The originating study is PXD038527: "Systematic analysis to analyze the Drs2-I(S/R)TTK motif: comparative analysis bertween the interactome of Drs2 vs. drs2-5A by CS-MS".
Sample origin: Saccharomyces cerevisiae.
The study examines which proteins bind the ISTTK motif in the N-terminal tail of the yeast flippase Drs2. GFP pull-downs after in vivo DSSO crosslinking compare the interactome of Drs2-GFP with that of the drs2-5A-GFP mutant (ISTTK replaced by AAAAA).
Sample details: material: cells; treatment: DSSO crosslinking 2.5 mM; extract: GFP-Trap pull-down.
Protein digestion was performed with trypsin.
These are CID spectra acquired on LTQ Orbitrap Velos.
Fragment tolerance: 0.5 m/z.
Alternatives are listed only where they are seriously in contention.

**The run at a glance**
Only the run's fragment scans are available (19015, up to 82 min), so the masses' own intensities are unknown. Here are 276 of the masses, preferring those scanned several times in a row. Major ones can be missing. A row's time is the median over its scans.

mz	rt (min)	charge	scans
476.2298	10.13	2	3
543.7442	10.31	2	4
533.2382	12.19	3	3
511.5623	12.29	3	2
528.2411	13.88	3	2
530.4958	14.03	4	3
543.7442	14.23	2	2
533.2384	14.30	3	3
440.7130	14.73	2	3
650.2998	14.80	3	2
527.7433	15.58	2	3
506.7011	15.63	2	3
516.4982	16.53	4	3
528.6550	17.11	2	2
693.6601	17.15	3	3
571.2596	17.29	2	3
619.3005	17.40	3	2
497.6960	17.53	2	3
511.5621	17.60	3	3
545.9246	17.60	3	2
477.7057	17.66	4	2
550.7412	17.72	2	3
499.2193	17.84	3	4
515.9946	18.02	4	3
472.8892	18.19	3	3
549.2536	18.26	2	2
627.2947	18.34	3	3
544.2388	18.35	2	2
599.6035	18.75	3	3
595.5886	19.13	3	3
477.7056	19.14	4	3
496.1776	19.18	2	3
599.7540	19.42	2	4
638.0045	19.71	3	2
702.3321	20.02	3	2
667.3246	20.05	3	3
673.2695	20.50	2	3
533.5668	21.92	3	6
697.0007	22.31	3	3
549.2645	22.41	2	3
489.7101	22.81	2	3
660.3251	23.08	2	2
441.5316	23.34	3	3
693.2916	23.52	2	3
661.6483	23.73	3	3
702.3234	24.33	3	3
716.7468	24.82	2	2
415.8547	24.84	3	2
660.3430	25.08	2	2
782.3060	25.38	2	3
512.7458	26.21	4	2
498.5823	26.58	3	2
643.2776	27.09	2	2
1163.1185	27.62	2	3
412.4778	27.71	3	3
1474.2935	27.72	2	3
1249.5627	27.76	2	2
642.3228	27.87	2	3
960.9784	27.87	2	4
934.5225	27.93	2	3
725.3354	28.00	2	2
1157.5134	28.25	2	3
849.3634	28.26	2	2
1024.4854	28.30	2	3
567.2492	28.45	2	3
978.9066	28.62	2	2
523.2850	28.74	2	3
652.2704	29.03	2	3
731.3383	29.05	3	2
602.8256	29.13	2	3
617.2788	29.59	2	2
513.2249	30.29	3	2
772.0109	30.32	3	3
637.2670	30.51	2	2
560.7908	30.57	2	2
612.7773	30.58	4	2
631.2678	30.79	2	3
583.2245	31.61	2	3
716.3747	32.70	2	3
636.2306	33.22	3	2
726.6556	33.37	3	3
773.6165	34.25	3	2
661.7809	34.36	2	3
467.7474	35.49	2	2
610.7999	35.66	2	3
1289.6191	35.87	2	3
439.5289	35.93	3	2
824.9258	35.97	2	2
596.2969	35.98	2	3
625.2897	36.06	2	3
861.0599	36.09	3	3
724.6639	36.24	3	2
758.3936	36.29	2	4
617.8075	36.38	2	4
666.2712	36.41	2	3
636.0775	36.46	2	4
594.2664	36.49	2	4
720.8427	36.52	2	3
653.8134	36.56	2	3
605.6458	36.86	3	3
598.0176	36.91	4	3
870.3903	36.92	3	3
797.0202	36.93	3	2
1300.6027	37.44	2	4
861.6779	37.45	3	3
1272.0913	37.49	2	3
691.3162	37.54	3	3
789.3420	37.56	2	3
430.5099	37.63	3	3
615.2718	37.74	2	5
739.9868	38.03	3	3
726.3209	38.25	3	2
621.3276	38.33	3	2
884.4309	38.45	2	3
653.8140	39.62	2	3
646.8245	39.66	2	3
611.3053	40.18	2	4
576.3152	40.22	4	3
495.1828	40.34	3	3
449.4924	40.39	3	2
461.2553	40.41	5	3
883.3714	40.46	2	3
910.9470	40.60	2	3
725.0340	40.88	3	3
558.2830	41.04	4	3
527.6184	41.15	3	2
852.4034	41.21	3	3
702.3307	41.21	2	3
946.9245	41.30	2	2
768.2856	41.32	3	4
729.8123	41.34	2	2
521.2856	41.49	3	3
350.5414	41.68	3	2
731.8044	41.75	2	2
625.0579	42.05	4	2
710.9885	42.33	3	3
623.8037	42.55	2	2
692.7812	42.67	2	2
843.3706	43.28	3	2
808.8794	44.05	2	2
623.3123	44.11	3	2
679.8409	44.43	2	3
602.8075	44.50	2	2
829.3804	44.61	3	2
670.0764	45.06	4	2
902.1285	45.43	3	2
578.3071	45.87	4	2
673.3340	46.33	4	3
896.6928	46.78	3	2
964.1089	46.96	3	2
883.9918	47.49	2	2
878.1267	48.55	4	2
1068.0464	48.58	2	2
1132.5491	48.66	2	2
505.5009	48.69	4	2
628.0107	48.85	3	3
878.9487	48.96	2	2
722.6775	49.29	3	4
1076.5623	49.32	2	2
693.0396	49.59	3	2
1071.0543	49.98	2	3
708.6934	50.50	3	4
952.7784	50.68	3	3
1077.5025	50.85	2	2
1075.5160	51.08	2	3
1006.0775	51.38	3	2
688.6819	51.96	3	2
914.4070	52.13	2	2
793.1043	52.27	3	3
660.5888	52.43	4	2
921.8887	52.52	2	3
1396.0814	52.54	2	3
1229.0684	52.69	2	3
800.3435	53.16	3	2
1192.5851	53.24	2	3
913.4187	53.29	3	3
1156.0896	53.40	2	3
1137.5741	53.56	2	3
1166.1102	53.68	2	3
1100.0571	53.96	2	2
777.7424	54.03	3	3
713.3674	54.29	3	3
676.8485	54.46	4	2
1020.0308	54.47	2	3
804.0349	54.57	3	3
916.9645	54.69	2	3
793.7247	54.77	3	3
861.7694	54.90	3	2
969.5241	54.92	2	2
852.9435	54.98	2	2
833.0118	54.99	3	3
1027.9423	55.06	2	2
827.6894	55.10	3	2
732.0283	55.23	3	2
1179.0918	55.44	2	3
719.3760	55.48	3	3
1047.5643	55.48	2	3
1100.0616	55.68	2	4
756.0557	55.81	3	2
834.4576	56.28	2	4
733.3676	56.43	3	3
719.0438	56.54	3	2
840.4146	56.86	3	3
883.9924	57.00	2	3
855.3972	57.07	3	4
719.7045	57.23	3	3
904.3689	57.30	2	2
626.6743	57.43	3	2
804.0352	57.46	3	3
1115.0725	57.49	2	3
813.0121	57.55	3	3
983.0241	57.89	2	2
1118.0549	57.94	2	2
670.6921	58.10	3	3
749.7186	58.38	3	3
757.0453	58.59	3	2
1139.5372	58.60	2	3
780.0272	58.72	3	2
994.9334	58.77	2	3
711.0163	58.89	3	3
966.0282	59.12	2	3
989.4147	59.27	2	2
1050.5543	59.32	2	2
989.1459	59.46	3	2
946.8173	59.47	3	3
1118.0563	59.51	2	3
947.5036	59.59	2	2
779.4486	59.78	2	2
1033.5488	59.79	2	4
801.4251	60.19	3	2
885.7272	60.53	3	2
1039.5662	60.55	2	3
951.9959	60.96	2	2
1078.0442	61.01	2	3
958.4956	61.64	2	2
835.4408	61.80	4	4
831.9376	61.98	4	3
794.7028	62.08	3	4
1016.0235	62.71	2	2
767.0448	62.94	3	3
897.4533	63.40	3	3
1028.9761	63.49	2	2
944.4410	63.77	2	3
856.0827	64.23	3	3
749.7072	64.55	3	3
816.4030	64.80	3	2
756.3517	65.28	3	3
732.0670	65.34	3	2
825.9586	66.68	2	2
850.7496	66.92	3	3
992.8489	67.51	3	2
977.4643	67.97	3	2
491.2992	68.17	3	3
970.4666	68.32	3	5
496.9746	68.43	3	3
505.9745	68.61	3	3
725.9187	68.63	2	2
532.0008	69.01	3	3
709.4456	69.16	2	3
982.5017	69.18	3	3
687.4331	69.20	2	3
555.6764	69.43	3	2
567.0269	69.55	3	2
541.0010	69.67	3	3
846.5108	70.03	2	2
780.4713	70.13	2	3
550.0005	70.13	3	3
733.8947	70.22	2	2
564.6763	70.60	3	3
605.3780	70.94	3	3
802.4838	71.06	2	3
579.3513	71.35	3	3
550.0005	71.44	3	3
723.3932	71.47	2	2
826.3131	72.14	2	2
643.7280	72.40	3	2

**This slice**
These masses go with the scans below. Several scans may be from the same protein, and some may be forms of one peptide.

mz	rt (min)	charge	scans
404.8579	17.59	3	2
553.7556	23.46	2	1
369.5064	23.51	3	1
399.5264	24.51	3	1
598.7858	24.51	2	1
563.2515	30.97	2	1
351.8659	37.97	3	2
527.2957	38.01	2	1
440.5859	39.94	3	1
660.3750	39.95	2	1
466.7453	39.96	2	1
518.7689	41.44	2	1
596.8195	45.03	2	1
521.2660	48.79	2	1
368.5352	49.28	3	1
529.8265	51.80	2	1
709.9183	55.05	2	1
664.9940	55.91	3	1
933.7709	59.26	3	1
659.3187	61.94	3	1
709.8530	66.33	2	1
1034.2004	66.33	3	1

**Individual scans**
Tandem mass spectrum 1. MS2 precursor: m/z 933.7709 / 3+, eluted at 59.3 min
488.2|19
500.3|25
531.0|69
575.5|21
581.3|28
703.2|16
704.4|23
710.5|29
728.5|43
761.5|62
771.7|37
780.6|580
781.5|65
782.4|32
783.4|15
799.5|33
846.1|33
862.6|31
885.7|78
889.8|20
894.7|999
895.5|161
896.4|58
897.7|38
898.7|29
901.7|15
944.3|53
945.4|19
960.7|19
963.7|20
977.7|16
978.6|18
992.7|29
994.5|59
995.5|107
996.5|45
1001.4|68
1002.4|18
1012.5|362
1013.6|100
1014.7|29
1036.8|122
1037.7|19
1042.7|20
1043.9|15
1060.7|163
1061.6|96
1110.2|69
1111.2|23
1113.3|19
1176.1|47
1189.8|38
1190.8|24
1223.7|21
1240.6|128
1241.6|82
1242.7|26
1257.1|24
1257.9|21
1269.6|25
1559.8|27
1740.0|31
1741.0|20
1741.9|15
Sequences that fit:
#1 NTAYMFANVPMPGSEEPTTGESLISR, 0.99
Assigned peaks: {"531.0": "y10²⁺", "575.5": "y5", "581.3": "b5", "704.4": "y6", "728.5": "b6", "761.5": "y7", "780.6": "y15²⁺", "799.5": "b7", "846.1": "y16²⁺", "862.6": "y8", "894.7": "y17²⁺", "944.3": "y18²⁺", "994.5": "b9-H2O", "995.5": "b9-NH3", "996.5": "b9-NH3+i", "1001.4": "y19²⁺", "1012.5": "b9", "1013.6": "b9+i", "1036.8": "y20²⁺", "1042.7": "y10-H2O", "1043.9": "y10-H2O+i", "1060.7": "y10", "1061.6": "y10+i", "1110.2": "y21²⁺", "1189.8": "y11", "1190.8": "y11+i", "1223.7": "b11-NH3", "1240.6": "b11", "1241.6": "b11+i", "1257.1": "y23²⁺", "1269.6": "b24²⁺", "1559.8": "y15", "1740.0": "b16", "1741.0": "b16+i"}

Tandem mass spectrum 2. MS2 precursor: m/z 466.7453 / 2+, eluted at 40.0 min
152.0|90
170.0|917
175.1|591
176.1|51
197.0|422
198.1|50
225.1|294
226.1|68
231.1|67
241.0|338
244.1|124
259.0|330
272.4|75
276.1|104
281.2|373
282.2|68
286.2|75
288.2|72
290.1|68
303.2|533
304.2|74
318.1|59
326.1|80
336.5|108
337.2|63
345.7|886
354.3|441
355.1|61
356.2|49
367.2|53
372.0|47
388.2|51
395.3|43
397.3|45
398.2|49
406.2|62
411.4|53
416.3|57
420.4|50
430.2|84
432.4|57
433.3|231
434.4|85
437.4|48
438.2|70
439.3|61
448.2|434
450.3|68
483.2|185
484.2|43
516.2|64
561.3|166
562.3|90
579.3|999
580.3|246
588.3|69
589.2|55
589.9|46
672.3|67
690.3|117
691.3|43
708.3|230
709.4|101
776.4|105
Sequences that fit:
#1 (pyro)-QLEEFKR, 0.99
Assigned peaks: {"175.1": "y1", "197.0": "a2", "225.1": "b2", "286.2": "y2-NH3", "290.1": "y4²⁺", "303.2": "y2", "326.1": "a3", "337.2": "b3-NH3", "433.3": "y3-NH3", "434.4": "y3-NH3+i", "450.3": "y3", "483.2": "b4", "484.2": "b4+i", "561.3": "y4-H2O", "579.3": "y4", "580.3": "y4+i", "690.3": "y5-H2O", "708.3": "y5", "709.4": "y5+i"}

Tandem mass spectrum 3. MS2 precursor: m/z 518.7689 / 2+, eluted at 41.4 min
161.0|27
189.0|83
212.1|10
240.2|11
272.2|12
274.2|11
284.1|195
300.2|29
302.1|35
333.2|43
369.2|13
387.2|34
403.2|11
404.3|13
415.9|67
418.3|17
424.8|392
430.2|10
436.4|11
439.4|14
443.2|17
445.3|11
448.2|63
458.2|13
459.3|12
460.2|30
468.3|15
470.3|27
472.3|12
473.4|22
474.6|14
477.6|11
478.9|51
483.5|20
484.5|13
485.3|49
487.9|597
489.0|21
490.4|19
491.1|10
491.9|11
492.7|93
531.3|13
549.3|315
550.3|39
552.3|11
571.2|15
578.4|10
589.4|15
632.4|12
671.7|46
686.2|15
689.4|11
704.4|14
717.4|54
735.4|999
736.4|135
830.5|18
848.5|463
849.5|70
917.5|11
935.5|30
Sequences that fit:
#1 TSIWTDSVK, 0.99
Assigned peaks: {"161.0": "a2", "189.0": "b2", "284.1": "b3-H2O", "302.1": "b3", "333.2": "y3", "424.8": "y7²⁺", "448.2": "y4", "460.2": "a4", "470.3": "b4-H2O", "549.3": "y5", "550.3": "y5+i", "717.4": "y6-H2O", "735.4": "y6", "736.4": "y6+i", "848.5": "y7", "849.5": "y7+i", "935.5": "y8"}

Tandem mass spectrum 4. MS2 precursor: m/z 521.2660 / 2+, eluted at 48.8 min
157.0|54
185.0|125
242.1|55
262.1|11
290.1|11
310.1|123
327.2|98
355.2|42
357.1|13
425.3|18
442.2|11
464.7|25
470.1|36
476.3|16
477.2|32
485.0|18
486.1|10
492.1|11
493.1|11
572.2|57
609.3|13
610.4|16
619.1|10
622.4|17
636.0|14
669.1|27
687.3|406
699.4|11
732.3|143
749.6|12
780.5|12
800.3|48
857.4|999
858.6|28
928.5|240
Sequences that fit:
#1 IAGIDFDYK, 0.99
Assigned peaks: {"157.0": "a2", "185.0": "b2", "242.1": "b3", "310.1": "y2", "327.2": "a4", "355.2": "b4", "464.7": "y8²⁺", "470.1": "b5", "572.2": "y4", "669.1": "y5-H2O", "687.3": "y5", "732.3": "b7", "800.3": "y6", "857.4": "y7", "858.6": "y7+i", "928.5": "y8"}

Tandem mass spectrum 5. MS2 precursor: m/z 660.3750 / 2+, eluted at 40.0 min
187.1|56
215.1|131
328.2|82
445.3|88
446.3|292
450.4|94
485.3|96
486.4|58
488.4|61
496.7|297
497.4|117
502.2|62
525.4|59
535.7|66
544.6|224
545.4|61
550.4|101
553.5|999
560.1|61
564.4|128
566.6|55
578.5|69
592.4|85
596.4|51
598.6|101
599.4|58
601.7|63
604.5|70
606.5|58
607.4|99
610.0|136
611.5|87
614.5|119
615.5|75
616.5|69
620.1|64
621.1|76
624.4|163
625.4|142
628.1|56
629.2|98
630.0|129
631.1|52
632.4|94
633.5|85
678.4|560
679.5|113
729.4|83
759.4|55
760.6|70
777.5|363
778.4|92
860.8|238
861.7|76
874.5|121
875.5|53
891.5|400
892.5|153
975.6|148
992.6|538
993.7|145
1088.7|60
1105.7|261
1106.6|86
Sequences that fit:
#1 TLLTNVNNFRK, 0.99
Assigned peaks: {"187.1": "a2", "215.1": "b2", "328.2": "b3", "446.3": "y7²⁺", "450.4": "y3", "496.7": "y8²⁺", "525.4": "b5-H2O", "553.5": "y9²⁺", "564.4": "y4", "610.0": "y10²⁺", "624.4": "b6-H2O", "678.4": "y5", "679.5": "y5+i", "759.4": "y6-H2O", "760.6": "y6-NH3", "777.5": "y6", "778.4": "y6+i", "874.5": "y7-NH3", "875.5": "y7-NH3+i", "891.5": "y7", "892.5": "y7+i", "975.6": "y8-NH3", "992.6": "y8", "993.7": "y8+i", "1088.7": "y9-NH3", "1105.7": "y9", "1106.6": "y9+i"}

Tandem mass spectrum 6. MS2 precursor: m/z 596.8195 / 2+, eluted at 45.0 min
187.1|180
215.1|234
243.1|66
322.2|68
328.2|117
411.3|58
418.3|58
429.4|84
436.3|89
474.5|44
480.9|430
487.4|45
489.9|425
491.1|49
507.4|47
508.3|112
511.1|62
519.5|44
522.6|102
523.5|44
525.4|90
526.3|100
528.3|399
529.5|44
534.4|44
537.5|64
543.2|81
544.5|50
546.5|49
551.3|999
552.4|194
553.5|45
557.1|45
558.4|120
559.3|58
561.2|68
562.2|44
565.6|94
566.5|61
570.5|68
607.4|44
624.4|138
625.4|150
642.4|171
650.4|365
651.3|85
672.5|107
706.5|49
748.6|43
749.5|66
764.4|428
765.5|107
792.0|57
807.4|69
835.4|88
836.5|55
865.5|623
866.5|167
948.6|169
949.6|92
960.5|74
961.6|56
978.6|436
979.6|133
Compared with scan 5, the neutral mass is about 127.11 Da lighter. Recurring here: that scan's b2 and b3. Moved by the same mass: that scan's y5 to 551.3 (y4 here), y6 to 650.4 (y5 here), y7 to 764.4 (y6 here), y8 to 865.5 (y7 here), y9 to 978.6 (y8 here).
Sequences that fit:
#1 TLLTNVN(deam)NFR, 0.90
#2 TLLTNVNN(deam)FR, 0.10
Assigned peaks, assuming the first: {"187.1": "a2", "215.1": "b2", "322.2": "y2", "328.2": "b3", "411.3": "b4-H2O", "418.3": "y3-H2O", "429.4": "b4", "436.3": "y3", "480.9": "y8-H2O²⁺", "489.9": "y8²⁺", "525.4": "b5-H2O", "526.3": "b5-NH3", "543.2": "b5", "551.3": "y4", "552.4": "y4+i", "624.4": "b6-H2O", "625.4": "b6-NH3", "642.4": "b6", "650.4": "y5", "651.3": "y5+i", "764.4": "y6", "765.5": "y6+i", "865.5": "y7", "866.5": "y7+i", "960.5": "y8-H2O", "978.6": "y8", "979.6": "y8+i"}

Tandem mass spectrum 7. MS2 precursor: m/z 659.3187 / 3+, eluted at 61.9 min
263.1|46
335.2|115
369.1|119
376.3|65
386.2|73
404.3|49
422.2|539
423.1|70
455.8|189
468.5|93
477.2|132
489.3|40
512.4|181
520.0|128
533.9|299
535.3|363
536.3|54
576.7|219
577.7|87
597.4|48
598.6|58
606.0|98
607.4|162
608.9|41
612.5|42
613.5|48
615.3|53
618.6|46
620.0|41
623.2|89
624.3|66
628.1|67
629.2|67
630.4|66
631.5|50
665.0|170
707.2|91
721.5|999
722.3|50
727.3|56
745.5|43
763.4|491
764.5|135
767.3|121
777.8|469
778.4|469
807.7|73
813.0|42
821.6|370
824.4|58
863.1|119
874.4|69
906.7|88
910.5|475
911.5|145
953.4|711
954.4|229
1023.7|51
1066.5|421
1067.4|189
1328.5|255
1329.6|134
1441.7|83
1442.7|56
Sequences that fit:
#1 (pyro)-QQFHNEGEIFDILSTSK, 0.99
Assigned peaks: {"335.2": "y3", "369.1": "b3-H2O", "404.3": "y4-H2O", "422.2": "y4", "423.1": "y4+i", "455.8": "y8²⁺", "477.2": "b8²⁺", "512.4": "y9²⁺", "533.9": "b9²⁺", "535.3": "y5", "536.3": "y5+i", "576.7": "y10²⁺", "607.4": "b10²⁺", "665.0": "b11²⁺", "721.5": "b12²⁺", "727.3": "y13²⁺", "763.4": "y7", "764.5": "y7+i", "767.3": "b6", "777.8": "b13²⁺", "821.6": "b14²⁺", "824.4": "b7", "863.1": "b15-H2O²⁺", "910.5": "y8", "911.5": "y8+i", "953.4": "b8", "954.4": "b8+i", "1023.7": "y9", "1066.5": "b9", "1067.4": "b9+i", "1328.5": "b11", "1329.6": "b11+i", "1441.7": "b12", "1442.7": "b12+i"}

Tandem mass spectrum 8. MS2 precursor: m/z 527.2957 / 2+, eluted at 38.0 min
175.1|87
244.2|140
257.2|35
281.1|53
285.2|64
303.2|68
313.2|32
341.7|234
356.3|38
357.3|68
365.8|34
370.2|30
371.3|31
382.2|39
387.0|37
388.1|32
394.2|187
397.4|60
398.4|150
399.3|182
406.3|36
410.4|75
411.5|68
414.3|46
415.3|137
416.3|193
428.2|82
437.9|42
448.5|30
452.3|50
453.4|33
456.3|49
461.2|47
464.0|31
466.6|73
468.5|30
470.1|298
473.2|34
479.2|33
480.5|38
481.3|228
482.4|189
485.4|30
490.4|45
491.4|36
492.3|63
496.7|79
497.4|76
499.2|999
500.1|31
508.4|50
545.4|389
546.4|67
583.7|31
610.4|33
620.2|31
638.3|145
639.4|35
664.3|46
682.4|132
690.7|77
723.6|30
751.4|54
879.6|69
Sequences that fit:
#1 (pyro)-QIFHELKR, 0.99
Assigned peaks: {"175.1": "y1", "285.2": "y2-H2O", "303.2": "y2", "341.7": "y5²⁺", "399.3": "y3-NH3", "415.3": "y6²⁺", "416.3": "y3", "492.3": "b4-NH3", "545.4": "y4", "546.4": "y4+i", "620.2": "b5-H2O", "638.3": "b5", "639.4": "b5+i", "664.3": "y5-H2O", "682.4": "y5", "751.4": "b6", "879.6": "b7"}

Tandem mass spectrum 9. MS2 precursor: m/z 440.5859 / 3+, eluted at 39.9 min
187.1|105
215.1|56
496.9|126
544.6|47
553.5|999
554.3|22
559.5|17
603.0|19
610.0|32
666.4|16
Same neutral mass as scan 5, at another charge and at about the same time. Recurring here: scan 5's b2, y8²⁺, y9²⁺ and y10²⁺.
Sequences that fit:
#1 TLLTNVNNFRK, 0.90
Assigned peaks: {"187.1": "a2", "215.1": "b2", "496.9": "y8²⁺", "544.6": "y9-H2O²⁺", "553.5": "y9²⁺", "610.0": "y10²⁺"}

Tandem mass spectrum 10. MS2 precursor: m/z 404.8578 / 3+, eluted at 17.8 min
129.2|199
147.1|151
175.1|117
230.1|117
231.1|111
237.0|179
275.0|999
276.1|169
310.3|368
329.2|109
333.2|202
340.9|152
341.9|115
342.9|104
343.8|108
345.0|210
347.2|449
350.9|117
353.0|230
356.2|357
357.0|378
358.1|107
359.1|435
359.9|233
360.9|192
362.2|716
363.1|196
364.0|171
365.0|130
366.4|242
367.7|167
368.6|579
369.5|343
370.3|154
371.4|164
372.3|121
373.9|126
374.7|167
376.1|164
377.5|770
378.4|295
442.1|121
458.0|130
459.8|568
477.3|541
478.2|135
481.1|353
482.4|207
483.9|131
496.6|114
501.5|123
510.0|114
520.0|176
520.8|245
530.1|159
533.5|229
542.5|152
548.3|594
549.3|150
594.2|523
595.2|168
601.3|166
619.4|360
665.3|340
Sequences that fit:
#1 M(ox)M(ox)DALAASDKK, 0.99
Assigned peaks: {"147.1": "y1", "275.0": "y5²⁺", "310.3": "y6²⁺", "333.2": "b6²⁺", "368.6": "b7²⁺", "459.8": "y9²⁺", "477.3": "y4", "478.2": "y4+i", "481.1": "b4", "533.5": "y10²⁺", "548.3": "y5", "549.3": "y5+i", "594.2": "b5", "595.2": "b5+i", "619.4": "y6", "665.3": "b6"}

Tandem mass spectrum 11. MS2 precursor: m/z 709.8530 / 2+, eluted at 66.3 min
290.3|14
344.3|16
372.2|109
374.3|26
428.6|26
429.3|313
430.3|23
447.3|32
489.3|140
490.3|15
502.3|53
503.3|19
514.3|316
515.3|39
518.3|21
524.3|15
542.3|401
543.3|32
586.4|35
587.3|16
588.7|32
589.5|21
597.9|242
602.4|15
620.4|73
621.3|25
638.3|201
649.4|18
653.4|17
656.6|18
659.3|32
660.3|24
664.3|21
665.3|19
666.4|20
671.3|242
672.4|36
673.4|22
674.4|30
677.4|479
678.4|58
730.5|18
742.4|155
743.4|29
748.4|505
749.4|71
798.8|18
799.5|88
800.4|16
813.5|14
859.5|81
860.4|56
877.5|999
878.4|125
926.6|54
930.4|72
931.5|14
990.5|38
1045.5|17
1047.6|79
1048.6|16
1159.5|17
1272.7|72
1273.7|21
Sequences that fit:
#1 (pyro)-QLFGIEAGMDNLK, 0.99
Assigned peaks: {"344.3": "a3", "372.2": "b3", "374.3": "y3", "429.3": "b4", "430.3": "b4+i", "489.3": "y4", "490.3": "y4+i", "514.3": "a5", "542.3": "b5", "543.3": "b5+i", "597.9": "y11²⁺", "620.4": "y5", "621.3": "y5+i", "653.4": "b6-H2O", "659.3": "y6-H2O", "671.3": "b6", "672.4": "b6+i", "677.4": "y6", "678.4": "y6+i", "742.4": "b7", "743.4": "b7+i", "748.4": "y7", "749.4": "y7+i", "799.5": "b8", "800.4": "b8+i", "859.5": "y8-H2O", "877.5": "y8", "878.4": "y8+i", "930.4": "b9", "931.5": "b9+i", "990.5": "y9", "1047.6": "y10", "1048.6": "y10+i", "1159.5": "b11", "1272.7": "b12", "1273.7": "b12+i"}

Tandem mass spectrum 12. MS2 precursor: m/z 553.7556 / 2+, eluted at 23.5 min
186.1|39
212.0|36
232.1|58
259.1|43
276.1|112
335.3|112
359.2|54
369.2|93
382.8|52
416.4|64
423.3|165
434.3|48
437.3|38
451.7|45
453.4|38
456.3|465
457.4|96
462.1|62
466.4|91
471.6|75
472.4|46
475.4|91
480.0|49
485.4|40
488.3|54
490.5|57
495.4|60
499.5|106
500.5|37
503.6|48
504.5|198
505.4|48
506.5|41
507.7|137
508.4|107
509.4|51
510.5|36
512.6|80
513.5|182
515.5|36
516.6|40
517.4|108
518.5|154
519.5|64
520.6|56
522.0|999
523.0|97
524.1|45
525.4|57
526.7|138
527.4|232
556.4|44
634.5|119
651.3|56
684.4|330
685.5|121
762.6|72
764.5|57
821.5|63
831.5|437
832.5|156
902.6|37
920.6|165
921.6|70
Sequences that fit:
#1 M(ox)QFEVSHGR, 0.99
Assigned peaks: {"232.1": "y2", "259.1": "b2-NH3", "276.1": "b2", "369.2": "y3", "423.3": "b3", "456.3": "y4", "457.4": "y4+i", "651.3": "b5", "684.4": "y6", "685.5": "y6+i", "831.5": "y7", "832.5": "y7+i"}

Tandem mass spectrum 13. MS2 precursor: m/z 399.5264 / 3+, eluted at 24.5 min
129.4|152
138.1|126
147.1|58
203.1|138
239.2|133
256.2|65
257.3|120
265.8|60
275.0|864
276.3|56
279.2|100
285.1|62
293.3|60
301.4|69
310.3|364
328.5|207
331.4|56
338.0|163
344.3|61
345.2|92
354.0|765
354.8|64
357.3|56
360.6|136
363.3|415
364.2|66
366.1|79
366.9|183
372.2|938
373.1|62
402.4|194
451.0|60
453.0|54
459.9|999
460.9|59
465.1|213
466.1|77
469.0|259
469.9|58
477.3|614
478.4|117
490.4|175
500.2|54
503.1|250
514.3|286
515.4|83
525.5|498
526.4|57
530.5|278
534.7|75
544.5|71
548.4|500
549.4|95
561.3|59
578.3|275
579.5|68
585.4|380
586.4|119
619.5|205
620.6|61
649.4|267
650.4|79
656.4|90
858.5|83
Compared with scan 10, the neutral mass is about 15.99 Da lighter. Shared peaks include that scan's y1, y4, y5, y5²⁺, y6, y6²⁺ and y9²⁺. Shifted by that mass, divided by the ion's charge: that scan's b4 to 465.1, b5 to 578.3, b6 to 649.4, b7²⁺ to 360.6, y10²⁺ to 525.5.
Sequences that fit:
#1 M(ox)MDALAASDKK, 0.80
#2 MM(ox)DALAASDKK, 0.20
Assigned peaks, assuming the first: {"147.1": "y1", "257.3": "y2-H2O", "275.0": "y5²⁺", "279.2": "b2", "310.3": "y6²⁺", "360.6": "b7²⁺", "366.9": "y7²⁺", "402.4": "y8²⁺", "459.9": "y9²⁺", "465.1": "b4", "466.1": "b4+i", "477.3": "y4", "478.4": "y4+i", "525.5": "y10²⁺", "548.4": "y5", "549.4": "y5+i", "578.3": "b5", "579.5": "b5+i", "619.5": "y6", "620.6": "y6+i", "649.4": "b6", "650.4": "b6+i"}

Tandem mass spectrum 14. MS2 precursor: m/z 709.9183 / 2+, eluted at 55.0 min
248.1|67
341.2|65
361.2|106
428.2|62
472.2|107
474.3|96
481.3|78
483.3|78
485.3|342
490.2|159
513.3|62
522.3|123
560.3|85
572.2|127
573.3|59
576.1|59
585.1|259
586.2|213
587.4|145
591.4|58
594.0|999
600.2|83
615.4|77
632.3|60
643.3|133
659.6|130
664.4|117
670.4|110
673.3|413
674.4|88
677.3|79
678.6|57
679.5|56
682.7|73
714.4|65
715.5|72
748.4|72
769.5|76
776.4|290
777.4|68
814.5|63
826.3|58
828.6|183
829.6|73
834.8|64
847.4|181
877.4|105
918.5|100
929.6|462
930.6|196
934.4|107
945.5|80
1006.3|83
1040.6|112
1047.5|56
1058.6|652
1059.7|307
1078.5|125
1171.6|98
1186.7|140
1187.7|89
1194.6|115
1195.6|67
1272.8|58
Sequences that fit:
#1 TMKETLQLLLTK, 0.99
Assigned peaks: {"248.1": "y2", "361.2": "b3 or y3", "472.2": "b4-H2O", "474.3": "y4", "490.2": "b4", "587.4": "y5", "591.4": "b5", "594.0": "y10²⁺", "659.6": "y11²⁺", "715.5": "y6", "814.5": "b7-H2O", "828.6": "y7", "829.6": "y7+i", "929.6": "y8", "930.6": "y8+i", "945.5": "b8", "1040.6": "y9-H2O or b9-H2O", "1058.6": "y9", "1059.7": "y9+i", "1171.6": "b10", "1186.7": "y10", "1187.7": "y10+i", "1272.8": "b11"}

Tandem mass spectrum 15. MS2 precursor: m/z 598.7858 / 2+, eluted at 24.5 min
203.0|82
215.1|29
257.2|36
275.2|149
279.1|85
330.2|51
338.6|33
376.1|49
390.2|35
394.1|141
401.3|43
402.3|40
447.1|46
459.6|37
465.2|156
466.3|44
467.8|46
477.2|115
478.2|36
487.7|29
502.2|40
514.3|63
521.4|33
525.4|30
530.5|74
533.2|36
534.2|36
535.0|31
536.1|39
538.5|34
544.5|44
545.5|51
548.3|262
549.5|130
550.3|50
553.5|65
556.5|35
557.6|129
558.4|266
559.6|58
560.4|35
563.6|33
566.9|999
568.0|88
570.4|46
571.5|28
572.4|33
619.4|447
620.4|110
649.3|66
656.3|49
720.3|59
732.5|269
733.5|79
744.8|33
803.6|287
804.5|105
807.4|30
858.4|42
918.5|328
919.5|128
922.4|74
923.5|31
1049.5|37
Compared with scan 10, this peptide measures about 15.99 Da lighter. Shared peaks include that scan's y4, y5 and y6. Moved by the same mass: that scan's b4 to 465.2, b6 to 649.3.
Sequences that fit:
#1 M(ox)MDALAASDKK, 0.85
#2 MM(ox)DALAASDKK, 0.10
Assigned peaks, assuming the first: {"257.2": "y2-H2O", "275.2": "y2", "279.1": "b2", "376.1": "b3-H2O", "390.2": "y3", "394.1": "b3", "447.1": "b4-H2O", "465.2": "b4", "466.3": "b4+i", "477.2": "y4", "478.2": "y4+i", "548.3": "y5", "619.4": "y6", "620.4": "y6+i", "649.3": "b6", "720.3": "b7", "732.5": "y7", "733.5": "y7+i", "803.6": "y8", "804.5": "y8+i", "807.4": "b8", "918.5": "y9", "919.5": "y9+i", "922.4": "b9", "923.5": "b9+i", "1049.5": "y10"}

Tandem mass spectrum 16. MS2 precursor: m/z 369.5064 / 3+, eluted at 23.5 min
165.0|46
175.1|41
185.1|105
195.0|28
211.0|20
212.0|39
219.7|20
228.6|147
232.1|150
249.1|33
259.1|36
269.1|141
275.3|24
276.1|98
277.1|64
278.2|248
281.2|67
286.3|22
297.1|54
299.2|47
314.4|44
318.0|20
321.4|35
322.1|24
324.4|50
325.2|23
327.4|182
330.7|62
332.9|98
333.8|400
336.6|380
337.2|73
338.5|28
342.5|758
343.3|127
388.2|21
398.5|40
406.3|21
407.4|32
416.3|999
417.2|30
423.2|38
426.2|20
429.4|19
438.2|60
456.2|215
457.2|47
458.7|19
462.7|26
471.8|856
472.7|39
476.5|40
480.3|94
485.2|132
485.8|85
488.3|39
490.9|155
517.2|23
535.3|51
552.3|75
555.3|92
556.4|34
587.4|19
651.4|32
Same neutral mass as scan 12, at another charge and at about the same time. Recurring here: scan 12's b2, b3, b5, y2 and y4.
Sequences that fit:
#1 M(ox)QFEVSHGR, 0.99
Assigned peaks: {"175.1": "y1", "185.1": "y3²⁺", "228.6": "y4²⁺", "232.1": "y2", "259.1": "b2-NH3", "276.1": "b2", "278.2": "y5²⁺", "333.8": "y6-H2O²⁺", "342.5": "y6²⁺", "416.3": "y7²⁺", "423.2": "b3", "456.2": "y4", "457.2": "y4+i", "480.3": "y8²⁺", "552.3": "b4", "555.3": "y5", "556.4": "y5+i", "651.4": "b5"}

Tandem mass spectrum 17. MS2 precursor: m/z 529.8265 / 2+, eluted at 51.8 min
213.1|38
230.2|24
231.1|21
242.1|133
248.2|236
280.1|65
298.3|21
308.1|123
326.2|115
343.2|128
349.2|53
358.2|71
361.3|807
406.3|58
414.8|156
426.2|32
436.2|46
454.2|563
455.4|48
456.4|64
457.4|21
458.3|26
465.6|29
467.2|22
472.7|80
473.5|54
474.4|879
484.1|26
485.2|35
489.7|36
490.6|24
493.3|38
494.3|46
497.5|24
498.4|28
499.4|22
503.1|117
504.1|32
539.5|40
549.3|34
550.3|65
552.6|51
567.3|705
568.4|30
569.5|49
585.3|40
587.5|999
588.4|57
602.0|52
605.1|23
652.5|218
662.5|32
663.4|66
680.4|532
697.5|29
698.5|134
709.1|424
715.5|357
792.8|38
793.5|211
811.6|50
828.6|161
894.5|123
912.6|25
Against scan 14, this peptide measures about 360.18 Da lighter. Shared peaks include that scan's y2, y4, y5, y6 and y7.
Sequences that fit:
#1 ETLQLLLTK, 0.99
Assigned peaks: {"213.1": "b2-H2O", "230.2": "y2-H2O", "248.2": "y2", "326.2": "b3-H2O", "343.2": "y3-H2O", "361.3": "y3", "414.8": "y7²⁺", "454.2": "b4-H2O", "474.4": "y4", "567.3": "b5-H2O", "569.5": "y5-H2O", "587.5": "y5", "588.4": "y5+i", "680.4": "b6-H2O", "697.5": "y6-H2O", "698.5": "b6", "715.5": "y6", "793.5": "b7-H2O", "828.6": "y7", "894.5": "b8-H2O"}

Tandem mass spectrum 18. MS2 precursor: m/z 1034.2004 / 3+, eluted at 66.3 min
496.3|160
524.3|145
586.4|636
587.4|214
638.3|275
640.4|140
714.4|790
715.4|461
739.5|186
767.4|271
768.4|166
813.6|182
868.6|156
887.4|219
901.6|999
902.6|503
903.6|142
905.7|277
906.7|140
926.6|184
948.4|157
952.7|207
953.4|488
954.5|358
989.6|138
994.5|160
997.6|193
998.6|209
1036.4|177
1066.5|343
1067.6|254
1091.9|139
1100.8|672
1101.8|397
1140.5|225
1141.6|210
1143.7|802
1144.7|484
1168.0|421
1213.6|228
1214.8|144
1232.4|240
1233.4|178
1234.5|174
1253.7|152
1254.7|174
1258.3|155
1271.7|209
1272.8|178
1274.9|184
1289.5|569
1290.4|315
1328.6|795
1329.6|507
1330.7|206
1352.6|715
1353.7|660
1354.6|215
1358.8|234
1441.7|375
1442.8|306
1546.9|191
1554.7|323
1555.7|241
Compared with scan 7, this peptide measures about 1124.65 Da heavier. Recurring here: that scan's b6, b8, b9, b11 and b12. Moved by the same mass, divided by the ion's charge: that scan's y4 to 1546.9 (y15 here), y13²⁺ to 1289.5 (y24²⁺ here).
Sequences that fit:
#1 (pyro)-QQFHNEGEIFDILSTSKLEPSTIASVVK, 0.99
Assigned peaks: {"496.3": "a4", "524.3": "b4", "638.3": "b5", "767.4": "b6", "768.4": "b6+i", "887.4": "y17²⁺", "901.6": "y9", "902.6": "y9+i", "905.7": "y25³⁺", "952.7": "b26³⁺", "953.4": "b8", "954.5": "b8+i", "1036.4": "b18²⁺", "1066.5": "b9", "1067.6": "b9+i", "1100.8": "b19²⁺", "1143.7": "y11", "1144.7": "y11+i", "1168.0": "y22²⁺", "1213.6": "b10", "1214.8": "b10+i", "1232.4": "y23²⁺", "1253.7": "y12-H2O", "1271.7": "y12", "1272.8": "y12+i", "1289.5": "y24²⁺", "1328.6": "b11", "1329.6": "b11+i", "1358.8": "y13", "1441.7": "b12", "1442.8": "b12+i", "1546.9": "y15", "1554.7": "b13", "1555.7": "b13+i"}

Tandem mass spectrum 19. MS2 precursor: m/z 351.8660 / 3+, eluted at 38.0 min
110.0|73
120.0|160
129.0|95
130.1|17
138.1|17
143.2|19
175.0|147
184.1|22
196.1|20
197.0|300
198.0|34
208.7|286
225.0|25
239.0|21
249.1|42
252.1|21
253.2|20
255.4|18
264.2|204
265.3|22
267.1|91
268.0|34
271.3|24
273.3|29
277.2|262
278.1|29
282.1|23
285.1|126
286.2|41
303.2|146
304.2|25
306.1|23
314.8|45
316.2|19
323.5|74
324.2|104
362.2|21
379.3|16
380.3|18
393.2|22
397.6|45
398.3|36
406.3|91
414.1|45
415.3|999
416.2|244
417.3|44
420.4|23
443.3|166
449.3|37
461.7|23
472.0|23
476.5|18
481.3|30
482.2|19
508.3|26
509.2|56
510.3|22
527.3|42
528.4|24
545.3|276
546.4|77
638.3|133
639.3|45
Same neutral mass as scan 8, in a different charge state and at about the same time. Recurring here: scan 8's b5, y1, y2, y3, y4 and y6²⁺.
Sequences that fit:
#1 (pyro)-QIFHELKR, 0.99
Assigned peaks: {"110.0": "H immonium", "120.0": "F immonium", "175.0": "y1", "197.0": "a2", "208.7": "y3²⁺", "225.0": "b2", "264.2": "y4-H2O²⁺", "273.3": "y4²⁺", "277.2": "y6³⁺", "285.1": "y2-H2O", "303.2": "y2", "406.3": "y6-H2O²⁺", "415.3": "y6²⁺", "416.2": "y3", "417.3": "y3+i", "509.2": "b4", "510.3": "b4+i", "545.3": "y4", "546.4": "y4+i", "638.3": "b5", "639.3": "b5+i"}

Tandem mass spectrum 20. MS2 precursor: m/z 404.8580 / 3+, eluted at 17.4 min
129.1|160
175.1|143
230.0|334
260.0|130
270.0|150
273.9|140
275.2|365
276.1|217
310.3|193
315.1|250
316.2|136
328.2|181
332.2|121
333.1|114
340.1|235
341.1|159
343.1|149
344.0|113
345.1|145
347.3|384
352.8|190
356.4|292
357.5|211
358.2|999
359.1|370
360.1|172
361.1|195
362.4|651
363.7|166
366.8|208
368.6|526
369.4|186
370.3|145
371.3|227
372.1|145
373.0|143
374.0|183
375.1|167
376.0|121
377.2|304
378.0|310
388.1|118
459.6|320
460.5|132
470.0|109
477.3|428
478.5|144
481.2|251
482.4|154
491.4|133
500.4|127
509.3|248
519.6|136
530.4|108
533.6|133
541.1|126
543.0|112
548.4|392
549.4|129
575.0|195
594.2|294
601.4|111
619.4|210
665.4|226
Same precursor as scan 10 and at about the same time. The peaks in common include scan 10's b5, b6, b7²⁺, y4, y5, y6, y6²⁺ and y9²⁺.
Sequences that fit:
#1 M(ox)M(ox)DALAASDKK, 0.99
Assigned peaks: {"129.1": "y1-H2O", "275.2": "y2 or y5²⁺", "310.3": "y6²⁺", "366.8": "y7²⁺", "368.6": "b7²⁺", "459.6": "y9²⁺", "470.0": "b9²⁺", "477.3": "y4", "478.5": "y4+i", "481.2": "b4", "548.4": "y5", "549.4": "y5+i", "594.2": "b5", "619.4": "y6", "665.4": "b6"}

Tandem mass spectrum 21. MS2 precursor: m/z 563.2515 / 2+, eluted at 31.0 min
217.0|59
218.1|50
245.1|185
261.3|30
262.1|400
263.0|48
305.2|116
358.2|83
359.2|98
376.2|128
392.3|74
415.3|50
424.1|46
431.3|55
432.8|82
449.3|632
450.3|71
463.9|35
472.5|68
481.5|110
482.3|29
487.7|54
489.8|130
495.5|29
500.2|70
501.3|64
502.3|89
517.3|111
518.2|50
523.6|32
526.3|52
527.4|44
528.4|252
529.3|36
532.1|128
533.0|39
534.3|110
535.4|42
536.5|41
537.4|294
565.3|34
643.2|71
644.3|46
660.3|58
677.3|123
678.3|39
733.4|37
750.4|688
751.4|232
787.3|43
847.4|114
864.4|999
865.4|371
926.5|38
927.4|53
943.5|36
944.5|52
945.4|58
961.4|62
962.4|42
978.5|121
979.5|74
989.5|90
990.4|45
Sequences that fit:
#1 FNNWDGSSAK, 0.99
Assigned peaks: {"245.1": "b2-NH3", "262.1": "b2", "305.2": "y3", "358.2": "b3-H2O", "359.2": "b3-NH3", "376.2": "b3", "392.3": "y4", "431.3": "y5-H2O", "432.8": "y8²⁺", "449.3": "y5", "450.3": "y5+i", "489.8": "y9²⁺", "534.3": "a4", "660.3": "b5-NH3", "677.3": "b5", "678.3": "b5+i", "733.4": "y7-NH3", "750.4": "y7", "751.4": "y7+i", "847.4": "y8-NH3", "864.4": "y8", "865.4": "y8+i", "978.5": "y9"}

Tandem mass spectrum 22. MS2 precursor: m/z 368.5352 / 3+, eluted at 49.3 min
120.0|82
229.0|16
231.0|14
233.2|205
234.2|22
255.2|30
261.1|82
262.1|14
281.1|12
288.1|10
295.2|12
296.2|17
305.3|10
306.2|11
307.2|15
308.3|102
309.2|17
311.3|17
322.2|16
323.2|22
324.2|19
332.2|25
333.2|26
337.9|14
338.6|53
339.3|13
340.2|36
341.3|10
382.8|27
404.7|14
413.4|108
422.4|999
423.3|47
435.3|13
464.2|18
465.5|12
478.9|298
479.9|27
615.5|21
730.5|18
Sequences that fit:
#1 FLLDHMSLK, 0.99
Assigned peaks: {"233.2": "a2", "261.1": "b2", "308.3": "y5²⁺", "413.4": "y7-H2O²⁺", "422.4": "y7²⁺", "478.9": "y8²⁺", "615.5": "y5"}

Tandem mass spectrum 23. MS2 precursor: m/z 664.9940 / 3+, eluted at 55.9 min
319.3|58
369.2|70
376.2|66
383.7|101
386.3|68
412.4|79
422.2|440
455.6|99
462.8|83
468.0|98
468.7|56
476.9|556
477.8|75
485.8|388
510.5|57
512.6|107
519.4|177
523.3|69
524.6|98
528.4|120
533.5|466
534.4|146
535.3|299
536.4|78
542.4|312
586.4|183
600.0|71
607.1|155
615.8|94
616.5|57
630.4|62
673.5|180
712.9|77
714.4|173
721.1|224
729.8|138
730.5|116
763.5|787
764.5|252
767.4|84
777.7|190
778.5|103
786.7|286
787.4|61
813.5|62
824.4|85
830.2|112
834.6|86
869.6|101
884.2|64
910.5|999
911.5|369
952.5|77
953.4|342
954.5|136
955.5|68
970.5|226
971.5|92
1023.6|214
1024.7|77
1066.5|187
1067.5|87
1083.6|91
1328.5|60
Relative to scan 7, this peptide measures about 17.03 Da heavier. Recurring here: scan 7's y4, y5, y7, y8, y9 and y9²⁺. Shifted by that mass, divided by the ion's charge: that scan's b8 to 970.5, b8²⁺ to 485.8, b9 to 1083.6, b9²⁺ to 542.4, b10²⁺ to 615.8.
Sequences that fit:
#1 QQFHNEGEIFDILSTSK, 0.90
Assigned peaks: {"376.2": "a3", "386.3": "b3-H2O", "422.2": "y4", "476.9": "b8-H2O²⁺", "485.8": "b8²⁺", "512.6": "y9²⁺", "523.3": "b4-H2O", "533.5": "b9-H2O²⁺", "535.3": "y5", "536.4": "y5+i", "542.4": "b9²⁺", "615.8": "b10²⁺", "630.4": "y6-H2O", "673.5": "b11²⁺", "721.1": "b12-H2O²⁺", "729.8": "b12²⁺", "763.5": "y7", "764.5": "y7+i", "767.4": "b6-NH3", "786.7": "b13²⁺ or y14-H2O²⁺", "824.4": "b7-NH3", "830.2": "b14²⁺", "910.5": "y8", "911.5": "y8+i", "952.5": "b8-H2O", "970.5": "b8", "971.5": "b8+i", "1023.6": "y9", "1024.7": "y9+i", "1066.5": "b9-NH3", "1067.5": "b9-NH3+i", "1083.6": "b9", "1328.5": "b11-NH3"}

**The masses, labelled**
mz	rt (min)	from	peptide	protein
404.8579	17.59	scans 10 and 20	M(ox)M(ox)DALAASDKK	RGD2
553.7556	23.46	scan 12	M(ox)QFEVSHGR	RGD2
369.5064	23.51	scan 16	M(ox)QFEVSHGR	RGD2
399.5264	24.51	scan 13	M(ox)MDALAASDKK (site uncertain)	RGD2
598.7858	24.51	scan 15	M(ox)MDALAASDKK (site uncertain)	RGD2
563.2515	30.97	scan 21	FNNWDGSSAK	RGD2
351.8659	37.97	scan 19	(pyro)-QIFHELKR	RGD2
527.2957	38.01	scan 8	(pyro)-QIFHELKR	RGD2
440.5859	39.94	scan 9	TLLTNVNNFRK	RGD2
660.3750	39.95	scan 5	TLLTNVNNFRK	RGD2
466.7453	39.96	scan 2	(pyro)-QLEEFKR	RGD2
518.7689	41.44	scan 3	TSIWTDSVK	RGD2
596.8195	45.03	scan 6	TLLTNVN(deam)NFR (site uncertain)	RGD2
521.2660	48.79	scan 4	IAGIDFDYK	RGD2
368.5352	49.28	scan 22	FLLDHMSLK	RGD2
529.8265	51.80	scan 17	ETLQLLLTK	RGD2
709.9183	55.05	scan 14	TMKETLQLLLTK	RGD2
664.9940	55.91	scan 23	QQFHNEGEIFDILSTSK	RGD2
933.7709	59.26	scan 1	NTAYMFANVPMPGSEEPTTGESLISR	RGD2
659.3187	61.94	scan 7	(pyro)-QQFHNEGEIFDILSTSK	RGD2
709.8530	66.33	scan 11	(pyro)-QLFGIEAGMDNLK	RGD2
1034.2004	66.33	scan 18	(pyro)-QQFHNEGEIFDILSTSKLEPSTIASVVK	RGD2

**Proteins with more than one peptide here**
- Scans 1, 2, 3, 4, 5, 6, 7, 8, 9, 10, 11, 12, 13, 14, 15, 16, 17, 18, 19, 20, 21, 22 and 23: 16 peptides of Rho-GTPase-activating protein RGD2 (RGD2, P43556). These scans cover residues 42-63, 125-135, 153-159, 196-216, 243-251, 291-326, 357-367, 513-521, 535-562 and 702-709 of its 714 residues.